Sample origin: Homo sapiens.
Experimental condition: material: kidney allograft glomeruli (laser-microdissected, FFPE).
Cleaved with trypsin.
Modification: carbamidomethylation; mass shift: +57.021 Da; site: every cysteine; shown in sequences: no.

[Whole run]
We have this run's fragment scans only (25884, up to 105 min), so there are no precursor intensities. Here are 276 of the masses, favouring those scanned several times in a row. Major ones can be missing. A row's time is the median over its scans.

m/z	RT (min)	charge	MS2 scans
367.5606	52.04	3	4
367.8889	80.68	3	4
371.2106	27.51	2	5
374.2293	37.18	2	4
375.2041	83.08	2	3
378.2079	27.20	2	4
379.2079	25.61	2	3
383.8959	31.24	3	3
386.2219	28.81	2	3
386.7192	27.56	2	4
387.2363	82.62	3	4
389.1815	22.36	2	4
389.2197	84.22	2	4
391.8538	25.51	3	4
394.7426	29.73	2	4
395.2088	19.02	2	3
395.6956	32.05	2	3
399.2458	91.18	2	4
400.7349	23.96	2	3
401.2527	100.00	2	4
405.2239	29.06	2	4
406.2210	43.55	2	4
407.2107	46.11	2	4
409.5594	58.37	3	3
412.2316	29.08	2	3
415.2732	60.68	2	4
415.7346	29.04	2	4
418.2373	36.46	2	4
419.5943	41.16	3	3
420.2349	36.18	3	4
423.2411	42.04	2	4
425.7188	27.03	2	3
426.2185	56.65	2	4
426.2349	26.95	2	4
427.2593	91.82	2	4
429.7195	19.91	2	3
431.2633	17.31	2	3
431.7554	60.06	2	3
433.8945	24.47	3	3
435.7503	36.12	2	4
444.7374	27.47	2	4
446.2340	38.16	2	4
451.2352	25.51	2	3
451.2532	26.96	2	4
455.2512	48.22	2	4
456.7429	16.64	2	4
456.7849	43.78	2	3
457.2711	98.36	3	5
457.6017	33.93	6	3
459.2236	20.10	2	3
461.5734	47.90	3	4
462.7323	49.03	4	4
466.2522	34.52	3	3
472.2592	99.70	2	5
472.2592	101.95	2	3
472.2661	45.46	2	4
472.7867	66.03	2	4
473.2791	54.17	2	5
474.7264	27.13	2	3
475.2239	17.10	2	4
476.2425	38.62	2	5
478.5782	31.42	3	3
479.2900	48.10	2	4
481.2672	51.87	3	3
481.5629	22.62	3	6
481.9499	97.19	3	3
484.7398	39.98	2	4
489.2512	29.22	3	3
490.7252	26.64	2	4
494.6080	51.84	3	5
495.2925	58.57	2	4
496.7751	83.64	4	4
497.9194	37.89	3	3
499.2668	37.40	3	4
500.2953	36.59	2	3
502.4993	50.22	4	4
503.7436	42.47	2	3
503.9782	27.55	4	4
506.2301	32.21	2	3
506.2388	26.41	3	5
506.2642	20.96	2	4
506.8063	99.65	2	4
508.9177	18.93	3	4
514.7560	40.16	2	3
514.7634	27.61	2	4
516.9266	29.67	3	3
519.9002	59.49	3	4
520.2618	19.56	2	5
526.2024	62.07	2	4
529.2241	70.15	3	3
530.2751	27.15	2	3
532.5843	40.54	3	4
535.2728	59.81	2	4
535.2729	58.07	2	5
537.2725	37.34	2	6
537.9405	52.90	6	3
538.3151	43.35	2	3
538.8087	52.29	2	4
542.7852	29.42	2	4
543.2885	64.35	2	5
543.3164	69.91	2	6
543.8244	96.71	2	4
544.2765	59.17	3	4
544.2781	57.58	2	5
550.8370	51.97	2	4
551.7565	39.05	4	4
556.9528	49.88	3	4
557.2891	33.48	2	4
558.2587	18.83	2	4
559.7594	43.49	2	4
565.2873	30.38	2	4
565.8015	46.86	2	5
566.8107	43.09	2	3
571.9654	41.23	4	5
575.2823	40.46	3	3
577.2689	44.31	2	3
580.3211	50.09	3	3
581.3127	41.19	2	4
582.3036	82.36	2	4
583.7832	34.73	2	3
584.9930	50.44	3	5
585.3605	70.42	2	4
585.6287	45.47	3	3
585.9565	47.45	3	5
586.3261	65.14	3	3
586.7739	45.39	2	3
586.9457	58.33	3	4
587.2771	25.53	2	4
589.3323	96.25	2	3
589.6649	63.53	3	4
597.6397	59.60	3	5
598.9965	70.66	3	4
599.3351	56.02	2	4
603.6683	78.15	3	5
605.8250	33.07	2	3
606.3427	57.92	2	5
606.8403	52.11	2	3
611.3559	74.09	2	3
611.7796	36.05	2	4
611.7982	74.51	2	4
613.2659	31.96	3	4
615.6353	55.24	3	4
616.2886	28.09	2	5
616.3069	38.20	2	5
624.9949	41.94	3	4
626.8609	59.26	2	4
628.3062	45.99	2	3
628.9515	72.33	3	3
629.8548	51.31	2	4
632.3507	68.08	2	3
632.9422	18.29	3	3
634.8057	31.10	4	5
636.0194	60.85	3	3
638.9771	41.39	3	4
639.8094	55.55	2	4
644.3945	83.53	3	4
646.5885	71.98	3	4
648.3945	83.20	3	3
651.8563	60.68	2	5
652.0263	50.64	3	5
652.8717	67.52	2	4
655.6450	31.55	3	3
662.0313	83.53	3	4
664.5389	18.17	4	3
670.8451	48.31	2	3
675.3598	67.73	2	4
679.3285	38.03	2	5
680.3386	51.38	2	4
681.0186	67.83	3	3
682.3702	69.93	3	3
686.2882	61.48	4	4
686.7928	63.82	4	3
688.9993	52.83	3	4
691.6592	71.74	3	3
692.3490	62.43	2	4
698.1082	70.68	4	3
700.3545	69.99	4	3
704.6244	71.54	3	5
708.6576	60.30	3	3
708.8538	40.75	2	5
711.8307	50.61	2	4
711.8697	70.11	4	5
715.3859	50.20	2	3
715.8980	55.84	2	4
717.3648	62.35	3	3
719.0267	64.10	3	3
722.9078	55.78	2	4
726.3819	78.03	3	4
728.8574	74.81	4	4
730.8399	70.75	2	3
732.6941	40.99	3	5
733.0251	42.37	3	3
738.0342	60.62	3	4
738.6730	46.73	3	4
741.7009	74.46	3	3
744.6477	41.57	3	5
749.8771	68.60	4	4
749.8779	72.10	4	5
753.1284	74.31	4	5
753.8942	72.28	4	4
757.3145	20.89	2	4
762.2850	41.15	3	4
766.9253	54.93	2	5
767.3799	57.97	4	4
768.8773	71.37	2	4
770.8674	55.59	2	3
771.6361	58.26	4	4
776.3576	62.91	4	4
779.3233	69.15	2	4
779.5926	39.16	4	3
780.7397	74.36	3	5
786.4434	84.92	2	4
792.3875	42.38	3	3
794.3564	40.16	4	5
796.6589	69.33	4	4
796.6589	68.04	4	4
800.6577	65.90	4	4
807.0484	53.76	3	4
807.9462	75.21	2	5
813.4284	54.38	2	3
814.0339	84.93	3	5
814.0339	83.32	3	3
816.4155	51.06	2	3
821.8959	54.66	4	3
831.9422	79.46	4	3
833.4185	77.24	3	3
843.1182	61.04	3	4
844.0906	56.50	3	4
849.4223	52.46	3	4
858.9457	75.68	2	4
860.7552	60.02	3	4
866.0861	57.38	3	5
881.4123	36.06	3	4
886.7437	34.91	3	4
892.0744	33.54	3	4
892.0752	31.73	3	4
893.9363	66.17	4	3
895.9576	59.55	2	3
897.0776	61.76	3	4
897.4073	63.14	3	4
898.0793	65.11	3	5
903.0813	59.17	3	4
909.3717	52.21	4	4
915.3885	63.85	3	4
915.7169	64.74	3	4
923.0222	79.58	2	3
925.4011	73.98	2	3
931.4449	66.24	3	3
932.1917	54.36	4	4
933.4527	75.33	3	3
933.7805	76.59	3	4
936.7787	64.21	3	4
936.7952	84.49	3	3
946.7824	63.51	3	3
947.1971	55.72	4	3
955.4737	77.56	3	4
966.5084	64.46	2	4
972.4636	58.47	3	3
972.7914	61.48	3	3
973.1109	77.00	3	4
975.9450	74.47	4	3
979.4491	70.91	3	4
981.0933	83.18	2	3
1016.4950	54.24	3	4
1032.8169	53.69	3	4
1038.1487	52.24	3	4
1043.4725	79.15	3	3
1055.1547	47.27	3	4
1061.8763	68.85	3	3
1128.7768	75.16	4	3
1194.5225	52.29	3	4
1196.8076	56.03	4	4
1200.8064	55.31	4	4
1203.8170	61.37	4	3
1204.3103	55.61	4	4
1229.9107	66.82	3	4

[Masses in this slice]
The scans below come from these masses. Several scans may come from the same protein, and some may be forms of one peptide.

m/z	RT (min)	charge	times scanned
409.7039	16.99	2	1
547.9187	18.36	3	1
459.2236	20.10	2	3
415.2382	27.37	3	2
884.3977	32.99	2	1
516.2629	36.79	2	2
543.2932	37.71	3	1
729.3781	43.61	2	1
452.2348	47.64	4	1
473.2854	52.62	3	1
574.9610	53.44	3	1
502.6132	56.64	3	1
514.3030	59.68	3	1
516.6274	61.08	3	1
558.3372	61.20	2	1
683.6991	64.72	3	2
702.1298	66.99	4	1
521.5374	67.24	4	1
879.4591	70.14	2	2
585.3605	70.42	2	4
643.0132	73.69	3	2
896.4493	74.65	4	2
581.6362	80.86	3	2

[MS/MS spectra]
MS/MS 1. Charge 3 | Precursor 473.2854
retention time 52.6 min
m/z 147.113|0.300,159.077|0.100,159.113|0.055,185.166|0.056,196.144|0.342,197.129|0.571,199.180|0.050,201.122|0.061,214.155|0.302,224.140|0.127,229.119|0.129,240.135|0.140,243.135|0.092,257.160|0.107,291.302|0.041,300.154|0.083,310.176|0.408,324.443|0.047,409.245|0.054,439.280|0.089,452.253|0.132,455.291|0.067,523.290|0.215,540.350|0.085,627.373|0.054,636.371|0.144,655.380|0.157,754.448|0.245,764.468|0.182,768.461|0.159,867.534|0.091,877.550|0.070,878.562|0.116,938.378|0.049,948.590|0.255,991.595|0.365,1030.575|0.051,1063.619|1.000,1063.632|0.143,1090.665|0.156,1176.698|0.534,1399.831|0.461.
Sequences that fit:
#1 QIIDAINK[+14.0157]VVYK [85%]
From: Collagen alpha-3(VI) chain (COL6A3, P12111)
Fragment assignments:
y1: 147.113
y2: 310.176
y3: 409.245
y6: 764.468
y7: 877.550
y7 2+: 439.280
y8: 948.590
y9: 1063.619
y10: 1176.698
b11 2+: 636.371
b2-H2O: 224.140
b4-H2O: 452.253
b5-H2O: 523.290
b9-H2O: 991.595
b10-H2O: 1090.665
a2: 214.155
int(ID-CO): 201.122
int(ID): 229.119
int(NK[+14.0157]): 257.160
int(IDA): 300.154

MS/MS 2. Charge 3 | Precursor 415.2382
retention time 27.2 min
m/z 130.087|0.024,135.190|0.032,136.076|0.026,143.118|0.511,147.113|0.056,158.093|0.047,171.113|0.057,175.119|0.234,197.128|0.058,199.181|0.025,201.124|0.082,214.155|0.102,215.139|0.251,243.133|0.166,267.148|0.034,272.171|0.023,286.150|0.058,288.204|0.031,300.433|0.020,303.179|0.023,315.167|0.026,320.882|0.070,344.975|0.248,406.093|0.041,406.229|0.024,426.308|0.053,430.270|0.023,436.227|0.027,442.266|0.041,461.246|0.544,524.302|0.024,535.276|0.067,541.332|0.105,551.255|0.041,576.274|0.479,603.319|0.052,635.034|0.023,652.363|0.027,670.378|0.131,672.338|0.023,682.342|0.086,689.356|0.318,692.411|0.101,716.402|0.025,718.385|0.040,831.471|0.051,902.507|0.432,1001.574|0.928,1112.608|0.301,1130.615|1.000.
Sequences that fit:
#1 IEVAK[+14.0157]LDGTQR [90%]
From: Nidogen-1 (NID1, P14543)
Fragment assignments:
y1: 175.119
y2: 303.179
y4: 461.246
y5: 576.274
y6: 689.356
y7: 831.471
y8: 902.507
y9: 1001.574
y10: 1130.615
b2: 243.133
y1-NH3: 158.093
y2-NH3: 286.150
y6-NH3: 672.338
y10-H2O: 1112.608
a2: 215.139
int(VA-CO): 143.118
int(VA): 171.113
int(AK[+14.0157]): 214.155
int(VAK[+14.0157]L): 426.308
int(EVAK[+14.0157]): 442.266

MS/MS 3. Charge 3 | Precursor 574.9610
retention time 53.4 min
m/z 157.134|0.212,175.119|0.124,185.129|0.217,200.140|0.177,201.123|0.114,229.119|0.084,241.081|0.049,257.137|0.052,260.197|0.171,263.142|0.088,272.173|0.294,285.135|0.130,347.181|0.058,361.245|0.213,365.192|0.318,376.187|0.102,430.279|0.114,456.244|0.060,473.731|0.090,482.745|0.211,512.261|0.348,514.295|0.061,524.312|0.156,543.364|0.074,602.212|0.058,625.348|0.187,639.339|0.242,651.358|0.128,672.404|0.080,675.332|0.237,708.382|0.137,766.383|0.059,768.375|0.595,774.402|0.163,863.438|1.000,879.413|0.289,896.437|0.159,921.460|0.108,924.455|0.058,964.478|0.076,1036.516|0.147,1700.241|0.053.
Sequences that fit:
#1 NLHFLTTQEDYTLK [99%]
From: Fibrinogen-like protein 1 (FGL1, Q08830)
Fragment assignments:
y2: 260.197
y3: 361.245
y4: 524.312
y5: 639.339
y6: 768.375
y7: 896.437
b3: 365.192
b4: 512.261
b5: 625.348
y7-NH3: 879.413
b3-H2O: 347.181
b6-H2O: 708.382
a2: 200.140
int(HF): 285.135

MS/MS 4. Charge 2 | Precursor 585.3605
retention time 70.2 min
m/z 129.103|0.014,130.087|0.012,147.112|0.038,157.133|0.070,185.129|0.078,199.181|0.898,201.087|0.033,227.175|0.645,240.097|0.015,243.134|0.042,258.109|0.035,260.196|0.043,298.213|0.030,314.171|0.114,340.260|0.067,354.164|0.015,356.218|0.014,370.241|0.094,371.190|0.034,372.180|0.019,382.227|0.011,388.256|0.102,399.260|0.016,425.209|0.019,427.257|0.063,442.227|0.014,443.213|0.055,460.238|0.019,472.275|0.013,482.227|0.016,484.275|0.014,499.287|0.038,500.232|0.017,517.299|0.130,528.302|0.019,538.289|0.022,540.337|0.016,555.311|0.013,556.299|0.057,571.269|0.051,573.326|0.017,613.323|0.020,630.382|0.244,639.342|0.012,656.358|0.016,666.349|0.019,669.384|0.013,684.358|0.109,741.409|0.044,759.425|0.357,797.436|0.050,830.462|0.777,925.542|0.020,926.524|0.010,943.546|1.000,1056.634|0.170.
Sequences that fit:
#1 ILLAELEQLK [99%]
From: Vimentin (VIM, P08670)
Fragment assignments:
y1: 147.112
y2: 260.196
y3: 388.256
y4: 517.299
y5: 630.382
y6: 759.425
y7: 830.462
y8: 943.546
y8 2+: 472.275
y9: 1056.634
b2: 227.175
b3: 340.260
b5: 540.337
y1-H2O: 129.103
y1-NH3: 130.087
y4-H2O: 499.287
y6-H2O: 741.409
y8-H2O: 925.542
y8-NH3: 926.524
a2: 199.181
int(LA-CO): 157.133
int(LA): 185.129
int(AE): 201.087
int(EQ-H2O): 240.097
int(EL): 243.134
int(EQ): 258.109
int(LLA): 298.213
int(LAE): 314.171
int(LEQ): 371.190
int(LLAE): 427.257
int(AELE): 443.213
int(LEQL): 484.275
int(ELEQ): 500.232

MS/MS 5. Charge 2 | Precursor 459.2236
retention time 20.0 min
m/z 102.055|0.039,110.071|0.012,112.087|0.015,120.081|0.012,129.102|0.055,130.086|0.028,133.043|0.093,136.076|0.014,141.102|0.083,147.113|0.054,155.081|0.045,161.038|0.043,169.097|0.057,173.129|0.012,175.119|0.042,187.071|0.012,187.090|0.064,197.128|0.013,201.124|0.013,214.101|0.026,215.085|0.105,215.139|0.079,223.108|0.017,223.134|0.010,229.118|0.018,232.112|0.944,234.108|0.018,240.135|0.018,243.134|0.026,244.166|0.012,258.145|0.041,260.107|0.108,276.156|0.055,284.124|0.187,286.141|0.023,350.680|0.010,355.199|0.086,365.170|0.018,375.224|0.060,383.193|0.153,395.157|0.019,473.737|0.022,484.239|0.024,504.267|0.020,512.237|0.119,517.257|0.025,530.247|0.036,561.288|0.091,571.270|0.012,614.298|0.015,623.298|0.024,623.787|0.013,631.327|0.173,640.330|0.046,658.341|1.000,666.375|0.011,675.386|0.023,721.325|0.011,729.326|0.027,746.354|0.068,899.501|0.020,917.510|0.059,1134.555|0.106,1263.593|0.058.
Sequences that fit:
#1 CVPGEVEK [99%]
From: Nidogen-1 (NID1, P14543)
Fragment assignments:
y1: 147.113
y2: 276.156
y3: 375.224
y4: 504.267
y5: 561.288
y6: 658.341
b2: 260.107
y1-H2O: 129.102
y1-NH3: 130.086
y2-H2O: 258.145
y6-H2O: 640.330
a1: 133.043
a2: 232.112
int(PG): 155.081
int(GE): 187.071
int(VP): 197.128
int(EV-CO): 201.124
int(EV): 229.118
int(PGE): 284.124
int(GEV): 286.141
int(VPGE): 383.193
int(PGEVE): 512.237
E immonium: 102.055
Probable second peptide in the scan: IETSSLDGENRR, charge 3, m/z 459.56; its peaks: y1 175.119, b2 243.134, b6 631.327, b7 746.354, y10 1134.555, y11 1263.593

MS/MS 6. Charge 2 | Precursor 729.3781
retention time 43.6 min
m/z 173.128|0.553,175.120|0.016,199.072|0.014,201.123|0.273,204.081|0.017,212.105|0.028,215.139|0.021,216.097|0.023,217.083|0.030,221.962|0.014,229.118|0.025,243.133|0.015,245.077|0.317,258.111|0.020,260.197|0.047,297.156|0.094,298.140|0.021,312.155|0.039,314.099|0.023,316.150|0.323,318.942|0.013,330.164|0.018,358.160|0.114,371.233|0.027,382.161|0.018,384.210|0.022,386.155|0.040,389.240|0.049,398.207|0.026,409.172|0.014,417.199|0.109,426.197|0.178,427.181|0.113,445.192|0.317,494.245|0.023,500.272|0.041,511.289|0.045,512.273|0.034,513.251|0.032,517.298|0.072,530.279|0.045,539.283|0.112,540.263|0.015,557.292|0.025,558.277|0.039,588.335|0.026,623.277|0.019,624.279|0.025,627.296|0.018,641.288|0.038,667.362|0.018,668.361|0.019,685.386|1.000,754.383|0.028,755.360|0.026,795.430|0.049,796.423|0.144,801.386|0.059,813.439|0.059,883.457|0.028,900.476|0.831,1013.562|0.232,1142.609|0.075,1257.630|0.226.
Sequences that fit:
#1 SLDEISQPAQELK [99%]
From: Collagen alpha-3(VI) chain (COL6A3, P12111)
Fragment assignments:
y2: 260.197
y3: 389.240
y4: 517.298
y5: 588.335
y6: 685.386
y7: 813.439
y8: 900.476
y9: 1013.562
y10: 1142.609
y11: 1257.630
b2: 201.123
b3: 316.150
b4: 445.192
b5: 558.277
y4-NH3: 500.272
y6-NH3: 668.361
y7-H2O: 795.430
y7-NH3: 796.423
y8-NH3: 883.457
b3-H2O: 298.140
b4-H2O: 427.181
b5-H2O: 540.263
b6-H2O: 627.296
b7-H2O: 755.360
a2: 173.128
a4: 417.199
a5: 530.279
int(EI-CO): 215.139
int(SQ): 216.097
int(DE-CO): 217.083
int(LD): 229.118
int(EI): 243.133
int(DE): 245.077
int(QE): 258.111
int(QPA): 297.156
int(EIS-H2O): 312.155
int(EIS): 330.164
int(LDE): 358.160
int(PAQE): 426.197
int(PAQEL): 539.283

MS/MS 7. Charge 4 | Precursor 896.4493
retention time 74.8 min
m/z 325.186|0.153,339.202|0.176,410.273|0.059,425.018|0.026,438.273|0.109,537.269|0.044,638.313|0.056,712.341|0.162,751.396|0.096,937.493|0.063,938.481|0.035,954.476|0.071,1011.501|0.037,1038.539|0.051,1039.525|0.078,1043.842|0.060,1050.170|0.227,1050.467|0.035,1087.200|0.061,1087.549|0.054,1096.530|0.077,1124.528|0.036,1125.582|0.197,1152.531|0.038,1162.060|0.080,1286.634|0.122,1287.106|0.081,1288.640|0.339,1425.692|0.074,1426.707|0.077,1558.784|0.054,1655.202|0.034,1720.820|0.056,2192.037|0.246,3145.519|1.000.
Sequences that fit:
#1 VPQIPFGSSVHIEPYTELYHYSTSVITSSSTR [90%]
From: Nidogen-1 (NID1, P14543)
Fragment assignments:
y5: 537.269
y6: 638.313
y7: 751.396
y9: 937.493
y10: 1038.539
y11: 1125.582
y12: 1288.640
y13: 1425.692
y19: 2192.037
y19 2+: 1096.530
y28: 3145.519
b3: 325.186
b4: 438.273
y20-NH3 2+: 1152.531
b28-NH3 2+: 1558.784
int(PQI): 339.202
y13 iso1: 1426.707

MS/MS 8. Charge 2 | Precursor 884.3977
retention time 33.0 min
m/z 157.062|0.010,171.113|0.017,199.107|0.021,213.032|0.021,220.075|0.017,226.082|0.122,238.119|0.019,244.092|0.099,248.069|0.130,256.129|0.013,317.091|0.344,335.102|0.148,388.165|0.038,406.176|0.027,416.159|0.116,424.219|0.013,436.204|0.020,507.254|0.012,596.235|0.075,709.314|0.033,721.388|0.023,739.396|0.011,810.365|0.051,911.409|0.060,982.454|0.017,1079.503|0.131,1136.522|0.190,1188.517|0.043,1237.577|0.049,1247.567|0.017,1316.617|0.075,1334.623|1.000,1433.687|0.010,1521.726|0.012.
Sequences that fit:
#1 SCSVPTGPATTICSSDK [99%]
From: Keratin-associated protein 3-2 (KRTAP3-2, Q9BYR7) (or a close relative), a common contaminant
Fragment assignments:
y4: 436.204
y5: 596.235
y6: 709.314
y7: 810.365
y8: 911.409
y9: 982.454
y10: 1079.503
y11: 1136.522
y12: 1237.577
y13: 1334.623
y14: 1433.687
b2: 248.069
b3: 335.102
y13-H2O: 1316.617
b3-H2O: 317.091
b4-H2O: 416.159
a2: 220.075
int(PT-CO): 171.113
int(PT): 199.107
int(PTG-H2O): 238.119
int(PTG): 256.129
int(PTGPA): 424.219

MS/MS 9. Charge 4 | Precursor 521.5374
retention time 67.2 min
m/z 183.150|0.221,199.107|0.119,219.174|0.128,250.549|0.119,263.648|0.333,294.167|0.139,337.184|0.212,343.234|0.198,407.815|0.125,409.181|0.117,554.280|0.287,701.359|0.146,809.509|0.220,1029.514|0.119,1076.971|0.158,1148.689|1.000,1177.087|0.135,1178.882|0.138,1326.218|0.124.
Sequences that fit: no reliable match

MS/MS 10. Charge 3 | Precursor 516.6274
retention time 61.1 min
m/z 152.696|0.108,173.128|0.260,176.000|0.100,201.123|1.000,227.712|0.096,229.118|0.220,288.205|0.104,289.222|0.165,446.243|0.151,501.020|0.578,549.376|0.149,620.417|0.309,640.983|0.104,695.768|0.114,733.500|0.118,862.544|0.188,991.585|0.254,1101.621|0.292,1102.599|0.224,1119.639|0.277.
Sequences that fit:
#1 VESLQEEIAFLK[+14.0157]K [80%]
#2 VESLQEEIAFLKK[+14.0157] [10%]
From: Vimentin (VIM, P08670)
Fragment assignments for the first candidate:
y2: 289.222
y4: 549.376
y5: 620.417
y6: 733.500
y7: 862.544
y8: 991.585
y9: 1119.639
b2: 229.118
y9-H2O: 1101.621
y9-NH3: 1102.599
a2: 201.123

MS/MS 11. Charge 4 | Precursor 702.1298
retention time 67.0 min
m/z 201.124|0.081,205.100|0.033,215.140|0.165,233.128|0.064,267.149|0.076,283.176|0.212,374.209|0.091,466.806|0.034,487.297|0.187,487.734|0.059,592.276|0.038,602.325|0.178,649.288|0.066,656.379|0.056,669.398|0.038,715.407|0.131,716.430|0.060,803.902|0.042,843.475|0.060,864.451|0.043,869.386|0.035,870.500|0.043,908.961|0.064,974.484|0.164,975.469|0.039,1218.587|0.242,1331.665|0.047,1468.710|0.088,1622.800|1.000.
Sequences that fit:
#1 ITPGKPYILTVPGHLDEMQLDIQAR [90%]
From: Complement C4-B (C4B, P0C0L5) (or a close relative)
Fragment assignments:
y3: 374.209
y4: 487.297
y5: 602.325
y6: 715.407
y7: 843.475
y10: 1218.587
y11: 1331.665
y12: 1468.710
y14: 1622.800
y23 3+: 864.451
b2: 215.140
b8: 870.500
b13 2+: 669.398
int(TV): 201.124
int(PGK): 283.176
int(PGKPYI): 656.379

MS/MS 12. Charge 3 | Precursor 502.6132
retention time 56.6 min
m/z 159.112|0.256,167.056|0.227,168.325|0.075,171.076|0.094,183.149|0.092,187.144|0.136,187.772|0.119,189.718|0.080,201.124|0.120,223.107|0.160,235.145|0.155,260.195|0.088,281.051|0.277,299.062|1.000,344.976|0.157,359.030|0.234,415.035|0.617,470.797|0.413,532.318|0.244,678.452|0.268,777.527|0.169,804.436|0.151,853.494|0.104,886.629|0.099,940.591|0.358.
Sequences that fit:
#1 ESYSVYVYK[+28.0313]VLK [35%]
From: Histone H2B type 1-C/E/F/G/I (H2BC4, P62807) (or a close relative), if the peptide is right
Fragment assignments:
y2: 260.195
y5: 678.452
y6: 777.527
y7: 940.591
y7 2+: 470.797

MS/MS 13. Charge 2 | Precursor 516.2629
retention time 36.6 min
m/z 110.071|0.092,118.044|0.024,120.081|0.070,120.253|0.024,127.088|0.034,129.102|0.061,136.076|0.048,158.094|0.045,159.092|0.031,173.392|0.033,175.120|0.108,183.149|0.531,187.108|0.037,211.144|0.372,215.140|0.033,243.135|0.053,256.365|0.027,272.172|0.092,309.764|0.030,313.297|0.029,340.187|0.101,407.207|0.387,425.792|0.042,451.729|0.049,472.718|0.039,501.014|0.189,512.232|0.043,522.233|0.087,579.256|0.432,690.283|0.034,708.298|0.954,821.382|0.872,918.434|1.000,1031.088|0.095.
Sequences that fit:
#1 LPLEGN[+0.9840]TMR [99%]
From: Nidogen-1 (NID1, P14543)
Fragment assignments:
y1: 175.120
y3: 407.207
y4: 522.233
y5: 579.256
y6: 708.298
y7: 821.382
y8: 918.434
b2: 211.144
y1-NH3: 158.094
y6-H2O: 690.283
a2: 183.149
int(LE-CO): 215.140
int(LE): 243.135
int(PLE): 340.187
int(PLEGN[+0.9840]): 512.232

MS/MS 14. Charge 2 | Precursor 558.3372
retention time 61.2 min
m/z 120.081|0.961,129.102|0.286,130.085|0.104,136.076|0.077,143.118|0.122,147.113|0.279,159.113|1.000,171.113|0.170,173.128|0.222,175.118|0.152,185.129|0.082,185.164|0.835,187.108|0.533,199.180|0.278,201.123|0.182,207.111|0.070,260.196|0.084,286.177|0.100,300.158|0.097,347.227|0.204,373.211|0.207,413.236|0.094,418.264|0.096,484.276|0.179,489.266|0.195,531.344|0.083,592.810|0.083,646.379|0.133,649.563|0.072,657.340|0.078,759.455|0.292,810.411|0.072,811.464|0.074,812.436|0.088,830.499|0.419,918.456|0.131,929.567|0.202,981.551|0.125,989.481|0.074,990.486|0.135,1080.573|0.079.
Sequences that fit:
#1 SVVALDLAISK [98%]
From: Nidogen-1 (NID1, P14543)
Fragment assignments:
y1: 147.113
y3: 347.227
y4: 418.264
y5: 531.344
y6: 646.379
y7: 759.455
y8: 830.499
y9: 929.567
b2: 187.108
b3: 286.177
y1-H2O: 129.102
y1-NH3: 130.085
a2: 159.113
int(ALD): 300.158
int(ALDL): 413.236

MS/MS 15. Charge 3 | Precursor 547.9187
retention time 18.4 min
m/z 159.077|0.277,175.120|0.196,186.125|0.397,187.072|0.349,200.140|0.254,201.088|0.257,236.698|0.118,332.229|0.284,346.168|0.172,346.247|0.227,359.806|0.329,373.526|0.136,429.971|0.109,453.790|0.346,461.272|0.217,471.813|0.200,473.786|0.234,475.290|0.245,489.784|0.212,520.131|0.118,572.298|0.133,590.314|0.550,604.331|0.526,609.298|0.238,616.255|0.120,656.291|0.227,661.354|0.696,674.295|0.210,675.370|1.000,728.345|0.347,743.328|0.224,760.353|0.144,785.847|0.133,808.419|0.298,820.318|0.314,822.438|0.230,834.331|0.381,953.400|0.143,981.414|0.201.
Sequences that fit: no confident match

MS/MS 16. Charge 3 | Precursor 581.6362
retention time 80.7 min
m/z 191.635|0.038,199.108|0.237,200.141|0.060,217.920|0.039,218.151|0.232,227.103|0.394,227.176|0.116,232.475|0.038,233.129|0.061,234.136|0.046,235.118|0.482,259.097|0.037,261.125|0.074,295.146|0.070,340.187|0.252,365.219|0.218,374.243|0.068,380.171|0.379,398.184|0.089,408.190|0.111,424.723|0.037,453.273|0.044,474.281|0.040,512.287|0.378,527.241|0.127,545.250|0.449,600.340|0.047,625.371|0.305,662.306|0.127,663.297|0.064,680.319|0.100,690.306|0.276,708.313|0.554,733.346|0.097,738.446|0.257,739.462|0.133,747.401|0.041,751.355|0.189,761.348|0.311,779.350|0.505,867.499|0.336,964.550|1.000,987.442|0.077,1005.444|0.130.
Sequences that fit:
#1 HPYFYAPELLFFAK [99%]
From: Albumin (ALB, P02768)
Fragment assignments:
y2: 218.151
y3: 365.219
y4: 512.287
y5: 625.371
y6: 738.446
y7: 867.499
y8: 964.550
b2: 235.118
b3: 398.184
b4: 545.250
b5: 708.313
b6: 779.350
b8: 1005.444
y2-H2O: 200.141
b3-H2O: 380.171
b4-H2O: 527.241
b5-H2O: 690.306
b6-H2O: 761.348
b8-H2O: 987.442
a5: 680.319
a6: 751.355
int(PE-CO): 199.108
int(PE): 227.103
int(LL): 227.176
int(PY-CO): 233.129
int(PY): 261.125
int(FF): 295.146
int(PEL): 340.187
int(LLF): 374.243
int(PYF): 408.190
int(PELL): 453.273
int(PELLF): 600.340

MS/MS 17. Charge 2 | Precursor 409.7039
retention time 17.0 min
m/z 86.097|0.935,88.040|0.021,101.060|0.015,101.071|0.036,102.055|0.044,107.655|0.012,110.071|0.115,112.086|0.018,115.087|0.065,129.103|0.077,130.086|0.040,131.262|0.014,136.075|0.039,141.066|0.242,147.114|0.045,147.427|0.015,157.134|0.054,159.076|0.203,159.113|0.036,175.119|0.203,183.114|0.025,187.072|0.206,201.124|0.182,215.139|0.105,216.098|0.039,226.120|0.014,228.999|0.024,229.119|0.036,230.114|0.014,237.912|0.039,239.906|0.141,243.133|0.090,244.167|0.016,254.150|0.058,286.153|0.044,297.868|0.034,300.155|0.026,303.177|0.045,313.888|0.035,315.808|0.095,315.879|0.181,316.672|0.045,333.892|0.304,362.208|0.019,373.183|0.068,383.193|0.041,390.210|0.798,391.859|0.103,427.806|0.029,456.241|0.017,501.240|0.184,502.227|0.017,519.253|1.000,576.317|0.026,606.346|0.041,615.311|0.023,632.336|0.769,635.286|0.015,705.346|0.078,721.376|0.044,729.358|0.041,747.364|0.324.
Sequences that fit:
#1 ADLESQR [99%]
From: Ras-related protein R-Ras (RRAS, P10301)
Fragment assignments:
y1: 175.119
y2: 303.177
y3: 390.210
y4: 519.253
y5: 632.336
y5 2+: 316.672
y6: 747.364
b2: 187.072
b3: 300.155
y2-NH3: 286.153
y3-NH3: 373.183
y4-H2O: 501.240
y4-NH3: 502.227
y5-NH3: 615.311
y6-H2O: 729.358
a2: 159.076
int(DL-CO): 201.124
int(LE-CO): 215.139
int(SQ): 216.098
int(DL): 229.119
int(LE): 243.133
L/I immonium: 86.097
D immonium: 88.040
Q immonium: 101.071
E immonium: 102.055
R-NH3 immonium: 112.086

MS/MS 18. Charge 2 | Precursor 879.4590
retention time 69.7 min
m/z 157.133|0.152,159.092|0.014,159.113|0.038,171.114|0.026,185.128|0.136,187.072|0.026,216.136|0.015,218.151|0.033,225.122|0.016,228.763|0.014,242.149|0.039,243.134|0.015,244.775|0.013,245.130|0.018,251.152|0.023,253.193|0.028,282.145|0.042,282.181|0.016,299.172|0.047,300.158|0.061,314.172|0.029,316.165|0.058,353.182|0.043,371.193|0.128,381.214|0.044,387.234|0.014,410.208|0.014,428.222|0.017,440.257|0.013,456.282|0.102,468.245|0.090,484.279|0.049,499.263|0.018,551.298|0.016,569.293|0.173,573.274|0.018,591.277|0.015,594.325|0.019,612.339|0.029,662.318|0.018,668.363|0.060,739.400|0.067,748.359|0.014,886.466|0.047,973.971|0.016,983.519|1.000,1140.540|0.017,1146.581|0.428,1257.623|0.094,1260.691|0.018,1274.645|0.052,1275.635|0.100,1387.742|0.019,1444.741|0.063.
Sequences that fit:
#1 IQELQNEKETLATQL [50%]
From: Rho-associated protein kinase 1 (ROCK1, Q13464), if the peptide is right
Fragment assignments:
y10: 1146.581
y11: 1274.645
y12: 1387.742
b2: 242.149
b3: 371.193
b4: 484.279
b5: 612.339
b8: 983.519
y2-NH3: 243.134
y11-NH3: 1257.623
b2-NH3: 225.122
b3-H2O: 353.182
b5-H2O: 594.325
a4: 456.282
int(LA-CO): 157.133
int(LA): 185.128

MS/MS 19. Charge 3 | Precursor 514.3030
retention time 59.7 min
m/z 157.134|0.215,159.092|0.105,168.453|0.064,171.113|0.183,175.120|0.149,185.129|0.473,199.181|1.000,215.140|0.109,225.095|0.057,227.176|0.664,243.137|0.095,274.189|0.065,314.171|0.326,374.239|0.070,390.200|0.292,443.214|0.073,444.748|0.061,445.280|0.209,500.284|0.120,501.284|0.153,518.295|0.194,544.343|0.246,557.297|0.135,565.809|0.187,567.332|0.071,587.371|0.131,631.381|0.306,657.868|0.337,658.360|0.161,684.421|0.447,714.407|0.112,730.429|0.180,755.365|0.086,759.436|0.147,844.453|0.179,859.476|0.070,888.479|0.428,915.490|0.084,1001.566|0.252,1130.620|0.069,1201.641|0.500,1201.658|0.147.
Against scan 4, this peptide measures about 371.18 Da heavier. The peaks in common include that scan's b2. Shifted by that mass: that scan's y1 to 518.295 (y5 here), y2 to 631.381 (y6 here), y3 to 759.436 (y7 here), y4 to 888.479 (y8 here), y5 to 1001.566 (y9 here).
Sequences that fit:
#1 ILLAELEQLKGQ[+0.9840]GK [95%]
From: Vimentin (VIM, P08670)
Fragment assignments:
y4: 390.200
y5: 518.295
y6: 631.381
y7: 759.436
y8: 888.479
y8 2+: 444.748
y9: 1001.566
y9 2+: 501.284
y10: 1130.620
y10 2+: 565.809
y11: 1201.641
y12 2+: 657.868
y13 2+: 714.407
b2: 227.176
y10-NH3 2+: 557.297
a2: 199.181
int(LA-CO): 157.134
int(LA): 185.129
int(LAE): 314.171
int(AELE): 443.214

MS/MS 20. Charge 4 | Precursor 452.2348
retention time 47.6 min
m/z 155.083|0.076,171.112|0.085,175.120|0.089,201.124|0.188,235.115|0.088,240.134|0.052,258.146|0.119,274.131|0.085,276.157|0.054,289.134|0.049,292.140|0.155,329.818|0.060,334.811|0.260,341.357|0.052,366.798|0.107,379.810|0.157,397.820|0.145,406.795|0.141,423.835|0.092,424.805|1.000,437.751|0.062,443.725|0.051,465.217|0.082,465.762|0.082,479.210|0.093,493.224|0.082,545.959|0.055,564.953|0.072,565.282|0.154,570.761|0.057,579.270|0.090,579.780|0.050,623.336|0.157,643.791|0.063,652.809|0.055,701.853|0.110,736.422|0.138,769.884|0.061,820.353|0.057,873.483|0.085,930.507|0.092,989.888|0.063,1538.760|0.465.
Sequences that fit:
#1 LGPHAGDVEGHLSFLEK [99%]
From: Apolipoprotein A-IV (APOA4, P06727)
Fragment assignments:
y2: 276.157
y5: 623.336
y6: 736.422
y7: 873.483
y8: 930.507
y8 2+: 465.762
y14: 1538.760
y14 2+: 769.884
y16 3+: 564.953
b2: 171.112
y2-H2O: 258.146
int(GPH): 292.140

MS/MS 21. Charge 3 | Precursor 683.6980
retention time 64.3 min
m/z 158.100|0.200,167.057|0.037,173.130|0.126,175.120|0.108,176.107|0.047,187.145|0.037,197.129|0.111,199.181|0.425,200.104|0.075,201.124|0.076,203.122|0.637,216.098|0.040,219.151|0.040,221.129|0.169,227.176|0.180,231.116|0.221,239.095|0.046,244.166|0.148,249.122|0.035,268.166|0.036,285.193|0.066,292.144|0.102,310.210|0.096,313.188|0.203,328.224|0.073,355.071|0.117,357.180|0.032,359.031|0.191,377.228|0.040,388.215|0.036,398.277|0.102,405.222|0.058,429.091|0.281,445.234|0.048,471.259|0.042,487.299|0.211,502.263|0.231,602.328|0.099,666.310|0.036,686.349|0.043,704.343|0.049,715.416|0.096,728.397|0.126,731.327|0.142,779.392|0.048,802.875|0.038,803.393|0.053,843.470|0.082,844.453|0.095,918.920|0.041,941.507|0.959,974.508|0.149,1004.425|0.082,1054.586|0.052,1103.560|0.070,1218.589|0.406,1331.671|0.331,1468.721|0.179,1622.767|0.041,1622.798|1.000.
Against scan 11, the neutral mass is about 756.42 Da lighter. Recurring here: scan 11's y4, y5, y6, y7, y10, y11, y12 and y14.
Sequences that fit:
#1 ILTVPGHLDEMQLDIQAR [99%]
From: Complement C4-B (C4B, P0C0L5) (or a close relative)
Fragment assignments:
y1: 175.120
y4: 487.299
y5: 602.328
y6: 715.416
y7: 843.470
y8: 974.508
y9: 1103.560
y10: 1218.589
y11: 1331.671
y12: 1468.721
y14: 1622.798
b2: 227.176
b3: 328.224
y14-NH3 2+: 803.393
b3-H2O: 310.210
a2: 199.181
int(IQA): 313.188
int(QLD): 357.180

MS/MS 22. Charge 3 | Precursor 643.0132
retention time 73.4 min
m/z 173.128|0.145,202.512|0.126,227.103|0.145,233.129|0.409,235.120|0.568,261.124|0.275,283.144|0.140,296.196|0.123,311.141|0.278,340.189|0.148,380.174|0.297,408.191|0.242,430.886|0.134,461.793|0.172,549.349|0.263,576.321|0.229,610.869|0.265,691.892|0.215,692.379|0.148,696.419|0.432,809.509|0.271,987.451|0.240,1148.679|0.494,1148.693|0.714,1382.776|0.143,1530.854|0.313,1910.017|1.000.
Compared with scan 16, the neutral mass is about 184.13 Da heavier. Recurring here: that scan's b2. Moved by the same mass: scan 16's y3 to 549.349 (y4 here), y4 to 696.419 (y5 here), y5 to 809.509 (y6 here), y8 to 1148.679 (y9 here).
Sequences that fit:
#1 HPYFYAPELLFFAK[+14.0157]R[+14.0157] [85%]
From: Albumin (ALB, P02768)
Fragment assignments:
y4: 549.349
y5: 696.419
y6: 809.509
y7 2+: 461.793
y9: 1148.679
y11: 1382.776
y11 2+: 691.892
b2: 235.120
b3-H2O: 380.174
int(PYF): 408.191

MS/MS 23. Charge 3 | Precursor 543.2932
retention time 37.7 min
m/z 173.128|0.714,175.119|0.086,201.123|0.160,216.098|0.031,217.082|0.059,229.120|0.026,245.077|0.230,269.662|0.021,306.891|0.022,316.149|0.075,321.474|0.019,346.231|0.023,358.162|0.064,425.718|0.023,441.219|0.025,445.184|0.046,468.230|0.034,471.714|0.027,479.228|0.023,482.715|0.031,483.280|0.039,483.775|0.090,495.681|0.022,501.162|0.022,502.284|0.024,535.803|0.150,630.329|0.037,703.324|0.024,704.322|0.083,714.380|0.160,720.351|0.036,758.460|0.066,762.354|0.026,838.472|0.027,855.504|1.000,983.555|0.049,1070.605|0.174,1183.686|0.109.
Against scan 6, the neutral mass is about 170.12 Da heavier. Recurring here: scan 6's b2, b3 and b4. Moved by the same mass: scan 6's y5 to 758.460 (y6 here), y6 to 855.504 (y7 here), y7 to 983.555 (y8 here), y8 to 1070.605 (y9 here), y9 to 1183.686 (y10 here).
Sequences that fit:
#1 SLDEISQPAQELK[+14.0157]R [70%]
#2 SLDEISQPAQE[+14.0157]LKR [15%]
From: Collagen alpha-3(VI) chain (COL6A3, P12111)
Fragment assignments for the first candidate:
y1: 175.119
y6: 758.460
y7: 855.504
y8: 983.555
y9: 1070.605
y9 2+: 535.803
y10: 1183.686
y12 2+: 714.380
b2: 201.123
b3: 316.149
b4: 445.184
y7-NH3: 838.472
y8-H2O 2+: 483.280
y8-NH3 2+: 483.775
a2: 173.128
int(SQ): 216.098
int(DE-CO): 217.082
int(LD): 229.120
int(DE): 245.077
int(LDE): 358.162

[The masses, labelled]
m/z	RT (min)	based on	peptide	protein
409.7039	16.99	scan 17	ADLESQR	RRAS
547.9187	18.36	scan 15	unknown	-
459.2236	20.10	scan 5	CVPGEVEK	NID1
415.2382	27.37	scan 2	IEVAK[+14.0157]LDGTQR	NID1
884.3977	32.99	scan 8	SCSVPTGPATTICSSDK	KRTAP3-2 (or a close relative), a contaminant
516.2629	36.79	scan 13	LPLEGN[+0.9840]TMR	NID1
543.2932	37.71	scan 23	SLDEISQPAQELK[+14.0157]R (site uncertain)	COL6A3
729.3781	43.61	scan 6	SLDEISQPAQELK	COL6A3
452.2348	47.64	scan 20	LGPHAGDVEGHLSFLEK	APOA4
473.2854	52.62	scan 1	QIIDAINK[+14.0157]VVYK	COL6A3
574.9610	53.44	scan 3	NLHFLTTQEDYTLK	FGL1
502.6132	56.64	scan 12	ESYSVYVYK[+28.0313]VLK (only a guess)	H2BC4 (or a close relative), if the peptide is right
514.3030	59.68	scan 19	ILLAELEQLKGQ[+0.9840]GK	VIM
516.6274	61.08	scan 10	VESLQEEIAFLK[+14.0157]K (site uncertain)	VIM
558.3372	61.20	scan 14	SVVALDLAISK	NID1
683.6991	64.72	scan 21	ILTVPGHLDEMQLDIQAR	C4B (or a close relative)
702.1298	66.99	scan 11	ITPGKPYILTVPGHLDEMQLDIQAR	C4B (or a close relative)
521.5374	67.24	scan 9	unknown	-
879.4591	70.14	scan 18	IQELQNEKETLATQL (only a guess)	ROCK1, if the peptide is right
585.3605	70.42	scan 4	ILLAELEQLK	VIM
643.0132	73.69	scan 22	HPYFYAPELLFFAK[+14.0157]R[+14.0157]	ALB
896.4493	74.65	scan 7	VPQIPFGSSVHIEPYTELYHYSTSVITSSSTR	NID1
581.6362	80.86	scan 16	HPYFYAPELLFFAK	ALB

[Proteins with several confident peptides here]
- Scans 1, 6 and 23: 3 peptides of Collagen alpha-3(VI) chain (COL6A3, P12111). These scans cover residues 561-574 and 1701-1712 of its 3177 residues.
- Scans 2, 5, 7, 13 and 14: 5 peptides of Nidogen-1 (NID1, P14543). These scans cover residues 556-587, 839-846, 957-965, 1045-1055 and 1172-1182 of its 1247 residues.
- Scans 4, 10 and 19: 3 peptides of Vimentin (VIM, P08670). These scans cover residues 130-143 and 224-236 of its 466 residues.
- Scans 11 and 21: 2 peptides of Complement C4-B (C4B, P0C0L5). These scans cover residues 245-269 of its 1744 residues. Each could also come from a close relative.
- Scans 16 and 22: 2 peptides of Albumin (ALB, P02768). These scans cover residues 170-184 of its 609 residues.